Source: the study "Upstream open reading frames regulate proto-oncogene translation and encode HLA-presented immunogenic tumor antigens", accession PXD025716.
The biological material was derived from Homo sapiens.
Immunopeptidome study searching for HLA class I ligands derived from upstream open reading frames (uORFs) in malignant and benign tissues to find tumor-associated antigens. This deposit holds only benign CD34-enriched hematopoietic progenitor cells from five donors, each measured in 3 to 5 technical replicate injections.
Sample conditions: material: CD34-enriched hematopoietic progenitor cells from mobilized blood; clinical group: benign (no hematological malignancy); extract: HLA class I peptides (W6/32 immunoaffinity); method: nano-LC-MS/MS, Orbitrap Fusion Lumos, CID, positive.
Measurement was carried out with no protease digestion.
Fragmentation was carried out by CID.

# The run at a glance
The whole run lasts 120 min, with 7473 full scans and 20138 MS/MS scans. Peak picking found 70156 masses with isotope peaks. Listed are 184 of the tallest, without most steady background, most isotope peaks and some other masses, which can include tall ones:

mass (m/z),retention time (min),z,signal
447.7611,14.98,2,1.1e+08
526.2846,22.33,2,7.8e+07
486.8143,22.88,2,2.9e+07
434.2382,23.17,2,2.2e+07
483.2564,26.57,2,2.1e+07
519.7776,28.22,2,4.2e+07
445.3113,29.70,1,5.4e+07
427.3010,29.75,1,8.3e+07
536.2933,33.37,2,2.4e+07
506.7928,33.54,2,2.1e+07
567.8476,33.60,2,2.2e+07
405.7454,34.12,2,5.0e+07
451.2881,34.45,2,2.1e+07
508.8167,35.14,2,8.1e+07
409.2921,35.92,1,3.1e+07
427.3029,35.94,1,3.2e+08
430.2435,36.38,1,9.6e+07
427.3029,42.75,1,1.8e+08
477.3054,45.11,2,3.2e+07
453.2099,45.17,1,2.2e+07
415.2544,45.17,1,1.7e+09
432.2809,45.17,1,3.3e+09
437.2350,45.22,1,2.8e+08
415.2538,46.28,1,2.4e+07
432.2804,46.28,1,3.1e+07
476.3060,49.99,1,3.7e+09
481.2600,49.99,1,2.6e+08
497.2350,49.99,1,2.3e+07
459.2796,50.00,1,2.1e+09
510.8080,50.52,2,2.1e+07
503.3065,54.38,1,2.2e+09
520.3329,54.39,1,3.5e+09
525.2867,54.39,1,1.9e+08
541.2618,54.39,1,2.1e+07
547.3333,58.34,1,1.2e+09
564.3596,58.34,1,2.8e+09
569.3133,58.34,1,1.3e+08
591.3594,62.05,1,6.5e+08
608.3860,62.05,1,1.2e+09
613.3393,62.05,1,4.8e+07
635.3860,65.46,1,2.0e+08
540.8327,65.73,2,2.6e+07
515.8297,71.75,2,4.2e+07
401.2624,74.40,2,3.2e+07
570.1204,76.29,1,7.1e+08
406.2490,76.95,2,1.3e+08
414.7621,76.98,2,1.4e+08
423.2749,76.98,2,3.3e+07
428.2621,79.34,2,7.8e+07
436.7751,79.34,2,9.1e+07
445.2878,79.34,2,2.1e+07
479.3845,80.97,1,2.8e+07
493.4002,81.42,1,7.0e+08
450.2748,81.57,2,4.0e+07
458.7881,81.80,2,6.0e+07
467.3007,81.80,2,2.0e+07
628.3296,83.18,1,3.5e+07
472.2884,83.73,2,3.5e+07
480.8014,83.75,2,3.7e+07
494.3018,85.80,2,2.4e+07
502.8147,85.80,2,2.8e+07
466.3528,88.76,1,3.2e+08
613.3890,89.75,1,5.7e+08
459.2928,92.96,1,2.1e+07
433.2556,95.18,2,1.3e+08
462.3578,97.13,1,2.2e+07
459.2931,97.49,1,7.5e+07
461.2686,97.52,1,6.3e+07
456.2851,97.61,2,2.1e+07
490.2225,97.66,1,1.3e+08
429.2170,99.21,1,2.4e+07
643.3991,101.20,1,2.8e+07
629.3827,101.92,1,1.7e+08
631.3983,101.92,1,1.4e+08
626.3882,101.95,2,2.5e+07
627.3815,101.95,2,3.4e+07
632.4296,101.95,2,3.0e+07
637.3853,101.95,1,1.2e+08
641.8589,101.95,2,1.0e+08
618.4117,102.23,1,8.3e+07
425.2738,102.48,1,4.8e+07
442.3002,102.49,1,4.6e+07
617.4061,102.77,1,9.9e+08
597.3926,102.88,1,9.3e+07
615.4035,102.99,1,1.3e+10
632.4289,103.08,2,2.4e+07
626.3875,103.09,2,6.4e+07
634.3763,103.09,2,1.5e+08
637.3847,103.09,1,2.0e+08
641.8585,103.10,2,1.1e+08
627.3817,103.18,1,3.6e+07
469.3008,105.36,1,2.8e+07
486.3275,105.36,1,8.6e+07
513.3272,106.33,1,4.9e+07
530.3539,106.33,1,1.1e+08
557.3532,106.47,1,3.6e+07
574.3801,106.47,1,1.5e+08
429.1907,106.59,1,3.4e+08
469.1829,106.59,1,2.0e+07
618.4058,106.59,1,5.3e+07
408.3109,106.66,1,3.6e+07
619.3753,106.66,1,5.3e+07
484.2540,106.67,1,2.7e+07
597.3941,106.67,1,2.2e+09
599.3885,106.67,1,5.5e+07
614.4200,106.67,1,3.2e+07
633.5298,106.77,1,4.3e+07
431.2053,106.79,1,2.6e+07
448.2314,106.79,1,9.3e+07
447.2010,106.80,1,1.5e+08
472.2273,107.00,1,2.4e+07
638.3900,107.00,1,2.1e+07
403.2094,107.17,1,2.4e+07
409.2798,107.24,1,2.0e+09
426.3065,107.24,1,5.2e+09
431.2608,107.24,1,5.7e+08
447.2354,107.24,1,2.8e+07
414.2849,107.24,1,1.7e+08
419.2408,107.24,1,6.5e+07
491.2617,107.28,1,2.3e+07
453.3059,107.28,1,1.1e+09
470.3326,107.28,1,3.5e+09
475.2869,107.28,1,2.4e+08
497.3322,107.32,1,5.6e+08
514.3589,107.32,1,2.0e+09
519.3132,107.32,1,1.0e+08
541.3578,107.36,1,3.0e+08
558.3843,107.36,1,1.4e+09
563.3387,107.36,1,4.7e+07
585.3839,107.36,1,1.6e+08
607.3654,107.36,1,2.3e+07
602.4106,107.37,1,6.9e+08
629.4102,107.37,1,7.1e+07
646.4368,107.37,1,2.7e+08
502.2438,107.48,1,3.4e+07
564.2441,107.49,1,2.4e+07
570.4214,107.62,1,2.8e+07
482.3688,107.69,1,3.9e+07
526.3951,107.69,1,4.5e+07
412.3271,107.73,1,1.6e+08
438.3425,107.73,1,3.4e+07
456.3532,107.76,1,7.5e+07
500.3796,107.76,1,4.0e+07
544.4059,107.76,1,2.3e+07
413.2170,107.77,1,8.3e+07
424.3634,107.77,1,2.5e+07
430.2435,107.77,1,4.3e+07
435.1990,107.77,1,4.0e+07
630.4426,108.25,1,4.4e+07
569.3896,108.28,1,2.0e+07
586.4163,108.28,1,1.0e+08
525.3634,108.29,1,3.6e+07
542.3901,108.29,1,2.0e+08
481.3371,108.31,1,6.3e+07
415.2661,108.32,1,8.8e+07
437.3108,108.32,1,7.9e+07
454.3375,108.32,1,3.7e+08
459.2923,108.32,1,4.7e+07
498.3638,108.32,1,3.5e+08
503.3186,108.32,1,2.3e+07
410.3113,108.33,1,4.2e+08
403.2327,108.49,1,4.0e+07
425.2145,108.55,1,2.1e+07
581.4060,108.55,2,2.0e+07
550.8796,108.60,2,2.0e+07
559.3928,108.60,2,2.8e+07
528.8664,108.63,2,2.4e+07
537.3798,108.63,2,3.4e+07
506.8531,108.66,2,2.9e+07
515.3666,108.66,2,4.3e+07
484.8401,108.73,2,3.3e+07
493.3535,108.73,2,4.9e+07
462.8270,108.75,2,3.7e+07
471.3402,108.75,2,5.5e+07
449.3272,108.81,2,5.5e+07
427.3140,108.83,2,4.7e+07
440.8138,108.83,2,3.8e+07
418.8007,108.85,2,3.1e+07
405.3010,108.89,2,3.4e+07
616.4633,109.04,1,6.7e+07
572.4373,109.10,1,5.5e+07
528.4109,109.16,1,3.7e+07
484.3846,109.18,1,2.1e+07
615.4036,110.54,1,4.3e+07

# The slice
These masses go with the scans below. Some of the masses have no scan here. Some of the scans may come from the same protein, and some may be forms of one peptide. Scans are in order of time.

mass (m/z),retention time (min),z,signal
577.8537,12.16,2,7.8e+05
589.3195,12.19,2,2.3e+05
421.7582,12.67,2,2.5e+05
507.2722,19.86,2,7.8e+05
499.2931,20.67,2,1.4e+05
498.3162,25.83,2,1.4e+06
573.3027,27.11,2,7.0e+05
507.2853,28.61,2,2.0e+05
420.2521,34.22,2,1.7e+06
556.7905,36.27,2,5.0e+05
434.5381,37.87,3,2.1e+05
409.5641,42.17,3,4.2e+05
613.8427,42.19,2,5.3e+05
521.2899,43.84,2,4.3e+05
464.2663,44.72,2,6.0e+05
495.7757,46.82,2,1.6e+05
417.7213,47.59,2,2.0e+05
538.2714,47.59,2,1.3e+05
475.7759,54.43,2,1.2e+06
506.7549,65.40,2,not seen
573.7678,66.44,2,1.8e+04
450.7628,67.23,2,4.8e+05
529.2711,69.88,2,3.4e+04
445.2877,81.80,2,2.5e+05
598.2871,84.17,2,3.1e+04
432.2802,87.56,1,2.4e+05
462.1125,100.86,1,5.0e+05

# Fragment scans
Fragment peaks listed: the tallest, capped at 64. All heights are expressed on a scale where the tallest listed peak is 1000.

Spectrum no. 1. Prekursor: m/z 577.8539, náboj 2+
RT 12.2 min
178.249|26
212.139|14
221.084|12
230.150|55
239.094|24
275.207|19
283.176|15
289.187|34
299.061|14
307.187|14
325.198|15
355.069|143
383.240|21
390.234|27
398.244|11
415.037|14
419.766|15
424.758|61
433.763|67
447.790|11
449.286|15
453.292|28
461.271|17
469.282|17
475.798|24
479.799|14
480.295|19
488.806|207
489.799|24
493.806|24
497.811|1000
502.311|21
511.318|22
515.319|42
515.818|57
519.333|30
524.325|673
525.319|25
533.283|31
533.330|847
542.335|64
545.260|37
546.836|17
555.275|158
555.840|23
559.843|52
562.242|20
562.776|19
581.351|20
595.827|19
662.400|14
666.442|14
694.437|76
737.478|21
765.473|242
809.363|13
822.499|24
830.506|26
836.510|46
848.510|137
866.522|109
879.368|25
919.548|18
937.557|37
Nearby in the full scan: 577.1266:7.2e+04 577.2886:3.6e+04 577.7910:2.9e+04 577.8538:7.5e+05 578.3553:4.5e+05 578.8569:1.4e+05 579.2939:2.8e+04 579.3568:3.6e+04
Peak assignments:
ion	m/z
internal-TK-H2O	212.139
internal-TK	230.150
y3+	289.187
b3-H2O+	307.187
b3+	325.198
b7++	383.240
y4+	390.234
b8-H2O++	424.758
b8++	433.763
b4+	453.292
y5+	461.271
b9-H2O++	488.806
y9++	493.806
b9++	497.811
b10-H2O++	524.325
b10++	533.330
y10++	542.335
b5+	581.351
a6+	666.442
b6+	694.437
a7+	737.478
b7+	765.473
y8+	830.506
b8-H2O+	848.510
b8+	866.522
Possible identities:
#1 APRKQLATKAA: 0.99
Protein: Histone H3.3 (H3-3A, P84243) (or a close relative)

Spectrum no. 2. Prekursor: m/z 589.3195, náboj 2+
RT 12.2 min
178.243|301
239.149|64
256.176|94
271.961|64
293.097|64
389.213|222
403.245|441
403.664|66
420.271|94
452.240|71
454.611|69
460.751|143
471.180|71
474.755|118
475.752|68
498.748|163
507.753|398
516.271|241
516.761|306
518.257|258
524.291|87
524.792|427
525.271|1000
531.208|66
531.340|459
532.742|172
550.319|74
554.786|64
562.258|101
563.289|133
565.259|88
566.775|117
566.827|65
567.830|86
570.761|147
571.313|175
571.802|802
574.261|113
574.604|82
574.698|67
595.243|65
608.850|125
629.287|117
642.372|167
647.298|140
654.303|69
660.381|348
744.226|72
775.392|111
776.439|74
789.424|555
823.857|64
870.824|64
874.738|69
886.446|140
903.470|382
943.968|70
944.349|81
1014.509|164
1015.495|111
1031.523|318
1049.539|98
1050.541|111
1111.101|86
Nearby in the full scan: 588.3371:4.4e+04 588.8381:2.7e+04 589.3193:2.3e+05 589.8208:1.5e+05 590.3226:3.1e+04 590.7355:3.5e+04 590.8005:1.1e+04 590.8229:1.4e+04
Peak assignments:
ion	m/z
b2-NH3+	239.149
b2+	256.176
y3+	389.213
b3+	403.245
b7++	452.240
b8-NH3++	507.753
b8++	516.271
y4+	518.257
b4+	531.340
y5-H2O+	629.287
b5-H2O+	642.372
y5+	647.298
b5+	660.381
y6+	775.392
b6+	789.424
b7-NH3+	886.446
b7+	903.470
b8-NH3+	1014.509
b8+	1031.523
Possible identities:
#1 RVFKEENQK: 0.99
Protein: Bcl-2-associated transcription factor 1 (BCLAF1, Q9NYF8)

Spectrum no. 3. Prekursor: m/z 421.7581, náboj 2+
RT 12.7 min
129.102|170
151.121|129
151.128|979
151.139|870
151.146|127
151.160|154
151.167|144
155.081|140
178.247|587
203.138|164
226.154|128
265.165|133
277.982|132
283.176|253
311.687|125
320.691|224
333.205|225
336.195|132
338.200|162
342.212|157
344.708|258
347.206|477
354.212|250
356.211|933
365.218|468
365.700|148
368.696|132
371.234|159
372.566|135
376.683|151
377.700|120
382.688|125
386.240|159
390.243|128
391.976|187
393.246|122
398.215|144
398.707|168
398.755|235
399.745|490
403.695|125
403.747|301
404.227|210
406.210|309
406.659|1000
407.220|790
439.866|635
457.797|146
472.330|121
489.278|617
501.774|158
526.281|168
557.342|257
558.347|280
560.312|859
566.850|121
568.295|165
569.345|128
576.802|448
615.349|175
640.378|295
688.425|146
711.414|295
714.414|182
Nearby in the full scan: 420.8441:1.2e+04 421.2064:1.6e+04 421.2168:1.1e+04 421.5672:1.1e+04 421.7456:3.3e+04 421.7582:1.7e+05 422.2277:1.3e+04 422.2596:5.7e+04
Peak assignments:
ion	m/z
b2+	155.081
y2+	203.138
b3-H2O+	265.165
b3+	283.176
b7-H2O++	311.687
b7++	320.691
b8-H2O++	347.206
b8++	356.211
y8++	393.246
b7+	640.378
b8+	711.414
Possible identities:
#1 GPKKGTAAL: 0.99
Protein: DNA polymerase delta subunit 3 (POLD3, Q15054)

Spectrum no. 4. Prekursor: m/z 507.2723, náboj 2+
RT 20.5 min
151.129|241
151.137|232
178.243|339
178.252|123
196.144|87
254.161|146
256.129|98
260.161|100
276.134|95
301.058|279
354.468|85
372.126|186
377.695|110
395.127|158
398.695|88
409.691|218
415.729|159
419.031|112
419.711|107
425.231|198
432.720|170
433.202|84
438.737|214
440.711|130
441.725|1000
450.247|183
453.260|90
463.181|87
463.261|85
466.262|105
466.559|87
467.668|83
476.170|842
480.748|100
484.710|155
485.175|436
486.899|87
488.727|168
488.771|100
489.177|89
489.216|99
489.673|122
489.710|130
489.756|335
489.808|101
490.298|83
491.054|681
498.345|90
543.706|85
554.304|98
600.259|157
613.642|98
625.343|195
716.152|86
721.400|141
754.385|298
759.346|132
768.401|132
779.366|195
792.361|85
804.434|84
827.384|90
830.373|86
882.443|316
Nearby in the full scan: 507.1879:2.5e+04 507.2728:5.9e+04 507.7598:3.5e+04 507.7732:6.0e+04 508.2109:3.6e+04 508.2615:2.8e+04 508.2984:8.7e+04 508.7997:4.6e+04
Peak assignments:
ion	m/z
b2+	254.161
y2+	260.161
b7++	377.695
b8-H2O++	432.720
b8++	441.725
b4+	453.260
b5+	554.304
b6+	625.343
b7+	754.385
b8+	882.443
Possible identities:
#1 RPQATAEQI: 0.99
Protein: Ubiquitin-associated protein 2-like (UBAP2L, Q14157)

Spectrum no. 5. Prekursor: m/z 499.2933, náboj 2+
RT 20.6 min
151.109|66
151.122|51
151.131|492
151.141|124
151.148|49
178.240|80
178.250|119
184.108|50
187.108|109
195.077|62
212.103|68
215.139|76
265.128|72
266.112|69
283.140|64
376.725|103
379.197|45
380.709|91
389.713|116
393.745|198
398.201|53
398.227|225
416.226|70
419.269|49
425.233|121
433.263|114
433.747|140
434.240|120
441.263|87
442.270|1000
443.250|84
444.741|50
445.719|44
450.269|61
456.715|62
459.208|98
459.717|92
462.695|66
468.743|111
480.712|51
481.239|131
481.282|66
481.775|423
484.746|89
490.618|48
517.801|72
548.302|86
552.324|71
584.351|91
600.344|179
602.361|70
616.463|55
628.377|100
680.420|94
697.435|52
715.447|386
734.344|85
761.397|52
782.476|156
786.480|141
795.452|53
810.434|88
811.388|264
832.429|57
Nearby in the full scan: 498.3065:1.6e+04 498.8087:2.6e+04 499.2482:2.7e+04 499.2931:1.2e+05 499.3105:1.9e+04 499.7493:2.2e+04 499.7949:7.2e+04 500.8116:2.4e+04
Peak assignments:
ion	m/z
a2+	184.108
b2-NH3+	195.077
b2+	212.103
b3-H2O+	265.128
b3-NH3+	266.112
b3+	283.140
b4-NH3+	379.197
b7-NH3++	389.713
y7++	393.745
b7++	398.227
b8-NH3++	425.233
y8-H2O++	433.263
b8++	433.747
y8++	442.270
b5+	552.324
y5-H2O+	584.351
y5+	602.361
b6+	680.420
y6-H2O+	697.435
y6+	715.447
y7+	786.480
b7+	795.452
Possible identities:
#1 NPALRKDAL: 0.99
Protein: TOG array regulator of axonemal microtubules protein 1 (TOGARAM1, Q9Y4F4)

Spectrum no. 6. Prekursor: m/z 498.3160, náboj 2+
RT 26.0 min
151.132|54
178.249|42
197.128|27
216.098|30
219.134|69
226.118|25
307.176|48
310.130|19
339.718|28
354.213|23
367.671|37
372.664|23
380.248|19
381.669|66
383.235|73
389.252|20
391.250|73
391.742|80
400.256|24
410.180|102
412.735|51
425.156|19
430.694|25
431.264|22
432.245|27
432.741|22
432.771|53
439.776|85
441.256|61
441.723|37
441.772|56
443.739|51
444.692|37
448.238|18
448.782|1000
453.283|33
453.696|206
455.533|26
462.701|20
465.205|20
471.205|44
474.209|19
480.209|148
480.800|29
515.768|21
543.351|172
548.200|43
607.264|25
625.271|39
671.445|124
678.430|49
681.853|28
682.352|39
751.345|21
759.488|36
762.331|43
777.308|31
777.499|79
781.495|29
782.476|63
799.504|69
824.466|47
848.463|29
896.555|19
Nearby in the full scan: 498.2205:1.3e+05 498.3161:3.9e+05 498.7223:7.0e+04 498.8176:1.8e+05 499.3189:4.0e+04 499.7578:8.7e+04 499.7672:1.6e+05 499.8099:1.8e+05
Peak assignments:
ion	m/z
b2+	197.128
y2+	219.134
internal-PQ	226.118
b3-H2O+	307.176
b6++	339.718
internal-PQK	354.213
b7-H2O++	380.248
b7++	389.252
y7-H2O++	391.250
y7-NH3++	391.742
y7++	400.256
b8++	432.771
y8-H2O++	439.776
y8++	448.782
b4+	453.283
y5+	543.351
y6+	671.445
b6+	678.430
b7-H2O+	759.488
b7+	777.499
y7-H2O+	781.495
y7-NH3+	782.476
y7+	799.504
y8+	896.555
Possible identities:
#1 VPQKPKVSL: 0.99
Protein: High affinity immunoglobulin epsilon receptor subunit alpha (FCER1A, P12319)

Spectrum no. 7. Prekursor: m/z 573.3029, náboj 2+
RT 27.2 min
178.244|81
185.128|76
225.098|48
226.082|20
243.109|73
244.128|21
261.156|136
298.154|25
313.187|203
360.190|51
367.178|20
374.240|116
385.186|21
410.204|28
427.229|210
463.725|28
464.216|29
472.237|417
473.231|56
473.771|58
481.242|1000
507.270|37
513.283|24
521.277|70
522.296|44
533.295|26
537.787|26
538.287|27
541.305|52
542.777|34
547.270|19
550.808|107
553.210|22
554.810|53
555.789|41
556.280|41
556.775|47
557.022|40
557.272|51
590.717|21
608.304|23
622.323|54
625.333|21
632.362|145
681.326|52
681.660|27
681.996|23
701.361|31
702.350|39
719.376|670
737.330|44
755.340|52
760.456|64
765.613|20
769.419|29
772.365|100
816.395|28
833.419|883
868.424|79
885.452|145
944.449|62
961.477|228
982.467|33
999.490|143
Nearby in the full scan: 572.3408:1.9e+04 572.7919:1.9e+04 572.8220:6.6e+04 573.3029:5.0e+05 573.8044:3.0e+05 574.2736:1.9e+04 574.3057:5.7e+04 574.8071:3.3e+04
Peak assignments:
ion	m/z
b2+	185.128
internal-QN	243.109
y2-NH3+	244.128
y2+	261.156
b3+	313.187
y6++	360.190
y3+	374.240
b4-NH3+	410.204
b4+	427.229
y8-H2O++	472.237
y8++	481.242
y4+	521.277
y9++	537.787
y9++ iso1	538.287
parent-CH4SO++	541.305
b6-NH3+	608.304
y5+	622.323
b6+	625.333
y6-H2O+	701.361
y6-NH3+	702.350
y6+	719.376
b7-NH3+	755.340
y7-CH4SO+	769.419
b7+	772.365
y7-NH3+	816.395
y7+	833.419
b8-NH3+	868.424
b8+	885.452
y8-NH3+	944.449
y8+	961.477
b9-NH3+	982.467
b9+	999.490
Possible identities:
#1 AIQNPTM(ox)INK: 0.99
Protein: Transcription factor Sp2 (SP2, Q02086)

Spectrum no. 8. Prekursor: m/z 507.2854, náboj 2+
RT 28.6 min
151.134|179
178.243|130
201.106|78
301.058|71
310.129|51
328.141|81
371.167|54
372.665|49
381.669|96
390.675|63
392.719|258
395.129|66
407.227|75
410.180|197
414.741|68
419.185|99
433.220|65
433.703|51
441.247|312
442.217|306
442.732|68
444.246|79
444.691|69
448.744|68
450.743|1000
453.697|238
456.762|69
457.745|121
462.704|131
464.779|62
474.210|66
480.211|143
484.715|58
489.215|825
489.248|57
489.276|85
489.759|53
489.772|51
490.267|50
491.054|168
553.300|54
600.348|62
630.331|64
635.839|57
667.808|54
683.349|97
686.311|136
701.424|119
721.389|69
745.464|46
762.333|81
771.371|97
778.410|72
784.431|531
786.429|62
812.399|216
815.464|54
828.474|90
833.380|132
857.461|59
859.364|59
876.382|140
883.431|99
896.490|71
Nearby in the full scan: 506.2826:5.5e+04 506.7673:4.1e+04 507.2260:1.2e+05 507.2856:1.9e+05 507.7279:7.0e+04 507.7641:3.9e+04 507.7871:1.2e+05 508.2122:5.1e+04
Peak assignments:
ion	m/z
b9++	448.744
y9++	456.762
y7+	701.424
y8+	815.464
b9+	896.490
Possible identities:
#1 TPNPKIASSV: 0.90
Protein: Protein NEDD1 (NEDD1, Q8NHV4)

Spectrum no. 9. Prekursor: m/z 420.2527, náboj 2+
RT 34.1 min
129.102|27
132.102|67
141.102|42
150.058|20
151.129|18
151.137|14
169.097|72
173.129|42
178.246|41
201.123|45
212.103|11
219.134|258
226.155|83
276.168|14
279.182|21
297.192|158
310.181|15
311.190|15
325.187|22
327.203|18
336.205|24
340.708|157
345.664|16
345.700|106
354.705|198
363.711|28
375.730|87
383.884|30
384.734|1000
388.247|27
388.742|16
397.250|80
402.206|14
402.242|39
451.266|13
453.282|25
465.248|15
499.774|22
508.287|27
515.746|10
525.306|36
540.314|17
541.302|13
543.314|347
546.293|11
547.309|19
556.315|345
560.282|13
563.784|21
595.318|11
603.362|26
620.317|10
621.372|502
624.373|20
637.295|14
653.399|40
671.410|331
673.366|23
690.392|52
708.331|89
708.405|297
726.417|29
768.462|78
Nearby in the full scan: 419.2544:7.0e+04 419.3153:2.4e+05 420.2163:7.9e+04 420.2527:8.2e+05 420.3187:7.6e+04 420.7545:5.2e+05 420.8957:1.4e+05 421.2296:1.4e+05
Peak assignments:
ion	m/z
y1+	132.102
a2+	141.102
b2+	169.097
y2-H2O+	201.123
internal-PGG	212.103
y2+	219.134
internal-PK	226.155
b3-H2O+	279.182
b3+	297.192
b7++	311.190
internal-PGGL	325.187
y7-H2O++	327.203
y7++	336.205
b8-H2O++	345.700
b8++	354.705
y8-H2O++	375.730
y8++	384.734
b5+	451.266
b6+	508.287
y6-H2O+	525.306
y6+	543.314
b7-H2O+	603.362
b7+	621.372
y7-H2O+	653.399
y7+	671.410
b8-H2O+	690.392
b8+	708.405
y8+	768.462
Possible identities:
#1 APKPGGLSL: 0.99
Protein: Carbohydrate sulfotransferase 14 (CHST14, Q8NCH0)

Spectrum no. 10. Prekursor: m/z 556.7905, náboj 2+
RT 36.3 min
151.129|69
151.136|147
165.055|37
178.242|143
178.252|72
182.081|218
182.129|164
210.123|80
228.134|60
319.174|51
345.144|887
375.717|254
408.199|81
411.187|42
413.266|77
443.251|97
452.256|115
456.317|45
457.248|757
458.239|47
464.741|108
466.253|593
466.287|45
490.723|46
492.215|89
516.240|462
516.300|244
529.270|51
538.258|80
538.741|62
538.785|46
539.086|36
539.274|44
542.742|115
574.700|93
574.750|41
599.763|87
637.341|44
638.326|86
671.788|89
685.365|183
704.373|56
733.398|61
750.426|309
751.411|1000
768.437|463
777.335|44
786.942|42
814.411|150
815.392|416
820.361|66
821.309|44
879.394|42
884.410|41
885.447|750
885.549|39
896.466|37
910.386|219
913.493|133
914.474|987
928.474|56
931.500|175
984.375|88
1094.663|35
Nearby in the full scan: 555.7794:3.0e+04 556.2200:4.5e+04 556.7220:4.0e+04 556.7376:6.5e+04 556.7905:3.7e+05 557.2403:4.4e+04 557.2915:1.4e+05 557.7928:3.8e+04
Peak assignments:
ion	m/z
y1+	182.081
b2-H2O+	210.123
b2+	228.134
b6-H2O++	319.174
y2+	345.144
b7-H2O++	375.717
b4-NH3+	411.187
b8-H2O++	457.248
b8++	466.253
y4+	529.270
b6-H2O+	637.341
b6-NH3+	638.326
y5+	685.365
b7-H2O+	750.426
b7-NH3+	751.411
b7+	768.437
y6+	814.411
y7+	885.447
b8-H2O+	913.493
b8-NH3+	914.474
b8+	931.500
Possible identities:
#1 QVAERALYY: 0.99
Protein: Serine/threonine-protein phosphatase 2A 56 kDa regulatory subunit delta isoform (PPP2R5D, Q14738) (or a close relative)

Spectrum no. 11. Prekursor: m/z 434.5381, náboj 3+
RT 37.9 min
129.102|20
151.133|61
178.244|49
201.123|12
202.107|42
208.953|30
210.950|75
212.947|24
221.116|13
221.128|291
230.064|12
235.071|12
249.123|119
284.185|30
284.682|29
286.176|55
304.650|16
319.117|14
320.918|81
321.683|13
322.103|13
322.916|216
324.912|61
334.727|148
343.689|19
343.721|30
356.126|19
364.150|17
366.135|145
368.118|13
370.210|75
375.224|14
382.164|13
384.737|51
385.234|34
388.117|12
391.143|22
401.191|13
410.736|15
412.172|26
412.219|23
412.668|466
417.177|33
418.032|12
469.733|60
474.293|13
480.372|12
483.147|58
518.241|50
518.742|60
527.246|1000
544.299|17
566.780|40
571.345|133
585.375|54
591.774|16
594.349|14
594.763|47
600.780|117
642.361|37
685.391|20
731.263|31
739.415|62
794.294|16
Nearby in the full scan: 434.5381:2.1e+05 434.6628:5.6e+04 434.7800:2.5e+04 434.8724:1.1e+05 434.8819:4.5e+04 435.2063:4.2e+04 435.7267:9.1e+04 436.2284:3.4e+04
Peak assignments:
ion	m/z
a2+	221.128
b2+	249.123
y5++	286.176
y6++	343.689
b3+	364.150
b6++	366.135
internal-DDH	368.118
y3+	375.224
y7++	412.219
y8++	469.733
y4+	474.293
internal-DDHD	483.147
y9-H2O++	518.241
y9-H2O++ iso1	518.742
y9++	527.246
y5+	571.345
y10-H2O++	591.774
y10++	600.780
b6+	731.263
Possible identities:
#1 TFDDHDPVDKI: 0.99
Protein: Heterogeneous nuclear ribonucleoproteins A2/B1 (HNRNPA2B1, P22626)

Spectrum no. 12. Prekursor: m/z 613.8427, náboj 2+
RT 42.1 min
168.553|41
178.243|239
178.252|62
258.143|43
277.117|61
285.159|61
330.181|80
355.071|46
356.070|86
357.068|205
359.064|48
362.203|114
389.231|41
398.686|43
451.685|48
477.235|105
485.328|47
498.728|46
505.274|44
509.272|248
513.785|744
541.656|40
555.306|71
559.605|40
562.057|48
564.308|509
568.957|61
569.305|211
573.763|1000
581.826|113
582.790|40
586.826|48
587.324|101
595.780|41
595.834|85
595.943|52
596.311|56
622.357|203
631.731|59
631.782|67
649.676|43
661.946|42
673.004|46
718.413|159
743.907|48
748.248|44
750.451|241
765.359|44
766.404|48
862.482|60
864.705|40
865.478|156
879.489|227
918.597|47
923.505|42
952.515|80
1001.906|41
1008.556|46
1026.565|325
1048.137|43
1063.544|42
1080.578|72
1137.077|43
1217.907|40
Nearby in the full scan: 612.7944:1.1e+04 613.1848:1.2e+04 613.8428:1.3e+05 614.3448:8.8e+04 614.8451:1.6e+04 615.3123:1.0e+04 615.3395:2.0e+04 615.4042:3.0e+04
Peak assignments:
ion	m/z
y2-NH3+	258.143
internal-FE	277.117
b3-H2O+	330.181
y3+	362.203
b4+	477.235
y8-NH3++	505.274
y4+	509.272
y8++	513.785
y9-H2O++	555.306
y9++	564.308
b5-H2O+	587.324
y5+	622.357
b6+	718.413
y6+	750.451
b7+	865.478
y7+	879.489
b8+	952.515
y8-H2O+	1008.556
y8+	1026.565
b9-NH3+	1063.544
b9+	1080.578
Possible identities:
#1 VTFEKIFSQK: 0.99
Protein: Beta-adrenergic receptor kinase 1 (GRK2, P25098)

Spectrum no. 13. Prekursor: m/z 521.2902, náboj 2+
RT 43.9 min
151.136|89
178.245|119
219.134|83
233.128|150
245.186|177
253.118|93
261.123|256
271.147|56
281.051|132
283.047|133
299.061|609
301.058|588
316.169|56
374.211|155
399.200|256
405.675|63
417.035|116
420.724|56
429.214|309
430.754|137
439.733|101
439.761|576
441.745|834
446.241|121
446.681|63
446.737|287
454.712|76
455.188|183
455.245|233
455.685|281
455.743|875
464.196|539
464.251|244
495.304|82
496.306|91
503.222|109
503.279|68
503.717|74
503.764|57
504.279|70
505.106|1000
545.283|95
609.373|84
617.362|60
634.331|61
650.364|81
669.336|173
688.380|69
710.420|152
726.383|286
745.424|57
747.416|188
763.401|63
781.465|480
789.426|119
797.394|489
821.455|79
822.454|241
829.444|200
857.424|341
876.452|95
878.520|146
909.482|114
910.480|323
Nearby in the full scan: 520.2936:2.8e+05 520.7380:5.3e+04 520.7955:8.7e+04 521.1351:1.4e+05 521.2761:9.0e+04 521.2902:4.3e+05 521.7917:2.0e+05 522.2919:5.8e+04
Peak assignments:
ion	m/z
a2+	233.128
y2+	245.186
b2+	261.123
b8++	399.200
y9-H2O++	430.754
y9++	439.761
b9-H2O++	446.737
b9++	455.743
y6+	609.373
b6+	669.336
y7+	710.420
y8+	781.465
b8+	797.394
b9+	910.480
Possible identities:
#1 YPATVHGALL: 0.99
Protein: Lysine-specific histone demethylase 1A (KDM1A, O60341)

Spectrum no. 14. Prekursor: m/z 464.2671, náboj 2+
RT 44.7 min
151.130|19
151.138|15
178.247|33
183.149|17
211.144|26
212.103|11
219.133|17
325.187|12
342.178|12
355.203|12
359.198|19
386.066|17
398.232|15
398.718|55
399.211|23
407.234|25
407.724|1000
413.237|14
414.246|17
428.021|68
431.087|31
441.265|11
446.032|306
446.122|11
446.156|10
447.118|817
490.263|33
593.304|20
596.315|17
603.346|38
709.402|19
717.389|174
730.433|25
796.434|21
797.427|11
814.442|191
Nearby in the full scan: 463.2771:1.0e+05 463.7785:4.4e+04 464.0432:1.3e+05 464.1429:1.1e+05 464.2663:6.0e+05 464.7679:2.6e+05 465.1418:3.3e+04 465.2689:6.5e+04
Peak assignments:
ion	m/z
a2+	183.149
b2+	211.144
internal-PN	212.103
y2+	219.133
b3+	325.187
b6++	355.203
y6++	359.198
b7++	398.718
y7-NH3++	399.211
y7++	407.724
y4+	490.263
internal-PNLRD	596.315
y5+	603.346
b6+	709.402
y6+	717.389
b7+	796.434
y7+	814.442
Possible identities:
#1 IPNLRDSL: 0.99
Protein: Vacuolar protein sorting-associated protein 41 homolog (VPS41, P49754)

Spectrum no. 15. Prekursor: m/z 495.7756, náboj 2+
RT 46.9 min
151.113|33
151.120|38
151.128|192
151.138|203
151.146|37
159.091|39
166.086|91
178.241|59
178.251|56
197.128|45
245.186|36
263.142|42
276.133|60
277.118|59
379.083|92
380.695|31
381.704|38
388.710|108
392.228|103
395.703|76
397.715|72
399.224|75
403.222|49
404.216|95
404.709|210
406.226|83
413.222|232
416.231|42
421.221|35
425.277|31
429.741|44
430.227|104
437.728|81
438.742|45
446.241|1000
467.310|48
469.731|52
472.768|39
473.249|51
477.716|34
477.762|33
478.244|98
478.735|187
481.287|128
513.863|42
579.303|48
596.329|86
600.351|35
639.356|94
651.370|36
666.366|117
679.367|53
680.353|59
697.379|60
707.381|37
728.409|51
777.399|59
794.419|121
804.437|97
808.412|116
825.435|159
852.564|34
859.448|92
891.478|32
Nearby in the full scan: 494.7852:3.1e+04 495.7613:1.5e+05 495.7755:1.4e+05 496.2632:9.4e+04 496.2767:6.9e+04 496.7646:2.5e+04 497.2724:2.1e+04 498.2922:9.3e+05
Peak assignments:
ion	m/z
b2+	197.128
y2+	263.142
y6++	397.715
b7-H2O++	421.221
b7++	430.227
y7-NH3++	437.728
y7++	446.241
b5+	600.351
y5+	666.366
b6+	728.409
y6-NH3+	777.399
y6+	794.419
b7+	859.448
y7+	891.478
Possible identities:
#1 VPQFKQML: 0.99
Protein: Protein DOP1B (DOP1B, Q9Y3R5)
Apparently also in the isolation window: WPRGVTQF, charge 2, m/z 495.76; its peaks: y1+ 166.086, b5+ 596.329, b6+ 697.379, y6+ 707.381, y7+ 804.437, b7+ 825.435

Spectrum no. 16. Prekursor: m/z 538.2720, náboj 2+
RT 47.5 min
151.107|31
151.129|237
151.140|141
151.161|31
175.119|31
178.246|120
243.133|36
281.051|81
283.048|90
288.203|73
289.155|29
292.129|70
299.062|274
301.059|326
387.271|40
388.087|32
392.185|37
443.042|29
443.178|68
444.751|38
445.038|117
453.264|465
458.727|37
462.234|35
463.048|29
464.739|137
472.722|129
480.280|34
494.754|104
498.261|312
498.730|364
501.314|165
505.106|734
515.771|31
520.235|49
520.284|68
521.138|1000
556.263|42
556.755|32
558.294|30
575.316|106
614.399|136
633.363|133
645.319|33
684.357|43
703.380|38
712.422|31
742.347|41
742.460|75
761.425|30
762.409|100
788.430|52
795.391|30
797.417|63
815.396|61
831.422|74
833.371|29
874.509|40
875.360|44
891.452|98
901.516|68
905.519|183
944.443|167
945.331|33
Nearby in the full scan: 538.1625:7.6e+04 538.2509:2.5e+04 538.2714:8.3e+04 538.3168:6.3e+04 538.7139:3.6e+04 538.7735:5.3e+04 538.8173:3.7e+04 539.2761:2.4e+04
Peak assignments:
ion	m/z
y2-H2O+	243.133
y3+	392.185
b4+	443.178
b8++	472.722
y8++	494.754
y4+	520.284
b5+	556.263
y5+	633.363
b6+	684.357
y6+	762.409
b7+	815.396
y7+	891.452
b8+	944.443
Possible identities:
#1 SPEELKMEL: 0.90
Protein: Glia maturation factor gamma (GMFG, O60234)
Apparently also in the isolation window: AVYQINVLR, charge 2, m/z 538.32; its peaks: y1+ 175.119, y2+ 288.203, y3+ 387.271, b4+ 462.234, y4+ 501.314, b5+ 575.316, y5+ 614.399, y6+ 742.460, b7+ 788.430, b8+ 901.516, y7+ 905.519

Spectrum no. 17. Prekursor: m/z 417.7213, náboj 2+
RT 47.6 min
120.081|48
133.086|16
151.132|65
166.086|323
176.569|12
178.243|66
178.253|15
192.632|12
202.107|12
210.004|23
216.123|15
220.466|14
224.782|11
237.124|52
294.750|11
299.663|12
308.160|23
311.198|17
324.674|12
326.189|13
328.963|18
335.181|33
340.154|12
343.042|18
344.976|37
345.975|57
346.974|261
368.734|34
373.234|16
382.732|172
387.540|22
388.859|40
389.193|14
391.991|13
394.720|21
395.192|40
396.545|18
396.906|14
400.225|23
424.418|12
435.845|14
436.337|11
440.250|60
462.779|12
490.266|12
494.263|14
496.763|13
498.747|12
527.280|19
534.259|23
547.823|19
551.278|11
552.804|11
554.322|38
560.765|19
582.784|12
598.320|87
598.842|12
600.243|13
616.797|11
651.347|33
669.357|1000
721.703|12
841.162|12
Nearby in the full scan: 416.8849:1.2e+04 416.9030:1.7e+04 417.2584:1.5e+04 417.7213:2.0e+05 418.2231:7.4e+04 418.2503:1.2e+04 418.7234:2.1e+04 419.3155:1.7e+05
Peak assignments:
ion	m/z
immonium F	120.081
y1+	166.086
y2+	237.124
y3+	308.160
y4+	395.192
b5+	440.250
y5+	494.263
b6+	527.280
b7+	598.320
b8-H2O+	651.347
b8+	669.357
Possible identities:
#1 VPGSVSAAF: 0.99
Protein: Protein CutA (CUTA, O60888)

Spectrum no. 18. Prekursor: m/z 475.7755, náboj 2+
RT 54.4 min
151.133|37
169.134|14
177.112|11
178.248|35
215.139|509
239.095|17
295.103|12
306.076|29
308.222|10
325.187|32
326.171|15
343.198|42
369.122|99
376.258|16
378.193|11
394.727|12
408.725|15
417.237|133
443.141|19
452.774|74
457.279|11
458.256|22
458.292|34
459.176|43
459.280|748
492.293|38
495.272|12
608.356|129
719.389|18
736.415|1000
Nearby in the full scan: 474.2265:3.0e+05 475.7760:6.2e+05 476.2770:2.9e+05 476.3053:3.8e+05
Peak assignments:
ion	m/z
y2+	215.139
y3-H2O+	325.187
y3-NH3+	326.171
y3+	343.198
b7-NH3++	408.725
b7++	417.237
internal-HLLQ	492.293
b4+	495.272
b5+	608.356
b6-NH3+	719.389
b6+	736.415
Possible identities:
#1 FPHLLQPV: 0.98
Protein: Exportin-2 (CSE1L, P55060)

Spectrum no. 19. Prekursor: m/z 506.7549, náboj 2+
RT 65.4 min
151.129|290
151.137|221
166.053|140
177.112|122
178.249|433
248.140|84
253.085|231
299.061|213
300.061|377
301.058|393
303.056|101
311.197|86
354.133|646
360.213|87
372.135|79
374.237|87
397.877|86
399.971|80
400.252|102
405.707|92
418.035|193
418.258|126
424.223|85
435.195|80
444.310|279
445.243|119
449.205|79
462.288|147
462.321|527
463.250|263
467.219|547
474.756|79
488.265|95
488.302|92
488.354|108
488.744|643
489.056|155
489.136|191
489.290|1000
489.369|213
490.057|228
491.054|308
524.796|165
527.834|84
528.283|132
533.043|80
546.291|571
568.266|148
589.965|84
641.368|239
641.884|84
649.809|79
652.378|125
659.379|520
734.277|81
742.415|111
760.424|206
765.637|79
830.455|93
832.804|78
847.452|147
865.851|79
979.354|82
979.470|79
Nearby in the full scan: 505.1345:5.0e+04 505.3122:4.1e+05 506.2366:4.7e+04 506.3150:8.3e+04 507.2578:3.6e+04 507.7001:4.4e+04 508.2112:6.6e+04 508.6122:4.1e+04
Peak assignments:
ion	m/z
y1+	166.053
y2+	253.085
y3+	354.133
b4+	445.243
y4-H2O+	449.205
y4+	467.219
parent-CH4SO++	474.756
b5-H2O+	528.283
b5+	546.291
y5+	568.266
b6-H2O+	641.368
b6+	659.379
b7-H2O+	742.415
b7+	760.424
b8+	847.452
Possible identities:
#1 SPFLTITSM(ox): 0.99
Protein: Dolichyl-diphosphooligosaccharide--protein glycosyltransferase subunit 1 (RPN1, P04843)

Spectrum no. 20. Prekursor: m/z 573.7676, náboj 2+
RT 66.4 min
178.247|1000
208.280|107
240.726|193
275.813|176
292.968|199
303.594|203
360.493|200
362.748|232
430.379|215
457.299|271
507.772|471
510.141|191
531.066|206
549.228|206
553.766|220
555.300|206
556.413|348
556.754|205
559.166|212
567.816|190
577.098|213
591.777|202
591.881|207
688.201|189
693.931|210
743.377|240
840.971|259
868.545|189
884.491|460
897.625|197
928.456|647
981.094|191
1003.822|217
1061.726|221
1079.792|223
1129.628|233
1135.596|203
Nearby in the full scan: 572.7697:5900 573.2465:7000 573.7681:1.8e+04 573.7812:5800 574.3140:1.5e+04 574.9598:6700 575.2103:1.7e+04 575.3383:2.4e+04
Peak assignments: none made
Possible identities: no confident match

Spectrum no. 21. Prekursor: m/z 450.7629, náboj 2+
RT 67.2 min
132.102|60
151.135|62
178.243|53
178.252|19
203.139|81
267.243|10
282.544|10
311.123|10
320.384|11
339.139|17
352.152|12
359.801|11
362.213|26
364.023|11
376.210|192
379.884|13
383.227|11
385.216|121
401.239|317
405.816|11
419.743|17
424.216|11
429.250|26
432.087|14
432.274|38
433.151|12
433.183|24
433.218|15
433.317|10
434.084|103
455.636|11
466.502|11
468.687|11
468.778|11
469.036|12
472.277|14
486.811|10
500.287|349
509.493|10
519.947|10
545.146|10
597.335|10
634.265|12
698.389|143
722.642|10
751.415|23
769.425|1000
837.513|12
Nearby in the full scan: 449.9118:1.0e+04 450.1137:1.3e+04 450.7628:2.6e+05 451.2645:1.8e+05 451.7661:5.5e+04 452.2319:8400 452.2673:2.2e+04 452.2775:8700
Peak assignments:
ion	m/z
y1+	132.102
y2+	203.139
y4-H2O+	383.227
y4+	401.239
b4+	429.250
y5+	472.277
b5+	500.287
b6+	597.335
b7+	698.389
b8-H2O+	751.415
b8+	769.425
Possible identities:
#1 IPFAAPTAL: 0.99
Protein: Ubiquitin-associated protein 2 (UBAP2, Q5T6F2)

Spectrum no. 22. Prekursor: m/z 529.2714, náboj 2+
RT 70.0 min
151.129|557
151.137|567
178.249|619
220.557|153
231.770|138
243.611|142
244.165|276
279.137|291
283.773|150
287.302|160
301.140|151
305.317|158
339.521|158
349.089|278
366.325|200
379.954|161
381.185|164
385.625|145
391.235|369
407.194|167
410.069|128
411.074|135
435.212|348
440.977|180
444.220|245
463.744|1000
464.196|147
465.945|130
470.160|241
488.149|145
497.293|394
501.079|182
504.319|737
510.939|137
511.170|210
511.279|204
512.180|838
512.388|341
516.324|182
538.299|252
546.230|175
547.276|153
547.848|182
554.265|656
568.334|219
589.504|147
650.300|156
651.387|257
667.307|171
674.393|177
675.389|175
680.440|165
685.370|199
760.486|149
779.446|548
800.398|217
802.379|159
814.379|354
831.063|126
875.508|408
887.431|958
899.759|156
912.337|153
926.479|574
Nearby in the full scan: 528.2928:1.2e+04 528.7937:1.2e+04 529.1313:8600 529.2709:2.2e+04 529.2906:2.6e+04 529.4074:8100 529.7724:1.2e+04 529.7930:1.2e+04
Peak assignments:
ion	m/z
y2+	244.165
y3+	391.235
y7-H2O++	435.212
y7++	444.220
y4+	538.299
b6+	667.307
y5+	685.370
y6+	800.398
b7+	814.379
y7+	887.431
Possible identities:
#1 GLSDFFFPK: 0.99
Protein: Ropporin-1-like protein (ROPN1L, Q96C74)

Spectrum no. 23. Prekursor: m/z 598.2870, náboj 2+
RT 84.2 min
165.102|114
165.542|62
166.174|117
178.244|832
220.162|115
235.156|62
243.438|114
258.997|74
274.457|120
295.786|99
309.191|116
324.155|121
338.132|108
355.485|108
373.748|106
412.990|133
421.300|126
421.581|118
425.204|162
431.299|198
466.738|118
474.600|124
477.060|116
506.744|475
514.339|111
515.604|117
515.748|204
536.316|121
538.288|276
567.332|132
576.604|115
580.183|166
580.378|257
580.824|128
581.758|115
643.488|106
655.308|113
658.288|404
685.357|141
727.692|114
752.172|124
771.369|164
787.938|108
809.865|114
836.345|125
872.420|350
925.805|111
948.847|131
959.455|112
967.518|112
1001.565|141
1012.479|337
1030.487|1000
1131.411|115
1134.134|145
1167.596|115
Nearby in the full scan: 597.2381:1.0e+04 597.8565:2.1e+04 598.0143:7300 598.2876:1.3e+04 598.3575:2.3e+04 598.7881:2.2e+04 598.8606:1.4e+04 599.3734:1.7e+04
Peak assignments:
ion	m/z
y3+	324.155
y4+	425.204
y5+	538.288
b5+	658.288
y6+	685.357
b6+	771.369
b7+	872.420
b8+	959.455
b9-H2O+	1012.479
b9+	1030.487
Possible identities:
#1 SPYYFLTSAF: 0.99
Protein: Gamma-secretase subunit APH-1A (APH1A, Q96BI3)

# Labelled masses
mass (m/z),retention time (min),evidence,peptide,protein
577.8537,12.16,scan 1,APRKQLATKAA,H3-3A (or a close relative)
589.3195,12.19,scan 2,RVFKEENQK,BCLAF1
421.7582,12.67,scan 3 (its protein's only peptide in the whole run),GPKKGTAAL,POLD3 (rests on one peptide)
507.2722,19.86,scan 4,RPQATAEQI,UBAP2L
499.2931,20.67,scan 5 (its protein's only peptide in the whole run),NPALRKDAL,TOGARAM1 (rests on one peptide)
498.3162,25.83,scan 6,VPQKPKVSL,FCER1A
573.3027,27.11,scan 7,AIQNPTM(ox)INK,SP2
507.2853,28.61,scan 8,TPNPKIASSV,NEDD1
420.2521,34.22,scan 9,APKPGGLSL,CHST14
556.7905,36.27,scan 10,QVAERALYY,PPP2R5D (or a close relative)
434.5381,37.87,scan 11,TFDDHDPVDKI,HNRNPA2B1
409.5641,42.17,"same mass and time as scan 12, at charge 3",VTFEKIFSQK,GRK2
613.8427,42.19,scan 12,VTFEKIFSQK,GRK2
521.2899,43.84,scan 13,YPATVHGALL,KDM1A
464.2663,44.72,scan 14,IPNLRDSL,VPS41
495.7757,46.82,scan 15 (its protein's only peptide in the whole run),VPQFKQML,DOP1B (rests on one peptide)
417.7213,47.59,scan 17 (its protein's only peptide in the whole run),VPGSVSAAF,CUTA (rests on one peptide)
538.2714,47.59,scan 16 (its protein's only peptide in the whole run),SPEELKMEL,GMFG (rests on one peptide)
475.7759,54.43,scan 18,FPHLLQPV,CSE1L
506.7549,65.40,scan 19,SPFLTITSM(ox),RPN1
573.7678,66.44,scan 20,not assigned,-
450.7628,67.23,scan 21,IPFAAPTAL,UBAP2
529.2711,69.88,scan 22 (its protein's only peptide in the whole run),GLSDFFFPK,ROPN1L (rests on one peptide)
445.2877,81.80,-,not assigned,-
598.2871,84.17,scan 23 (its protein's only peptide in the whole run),SPYYFLTSAF,APH1A (rests on one peptide)
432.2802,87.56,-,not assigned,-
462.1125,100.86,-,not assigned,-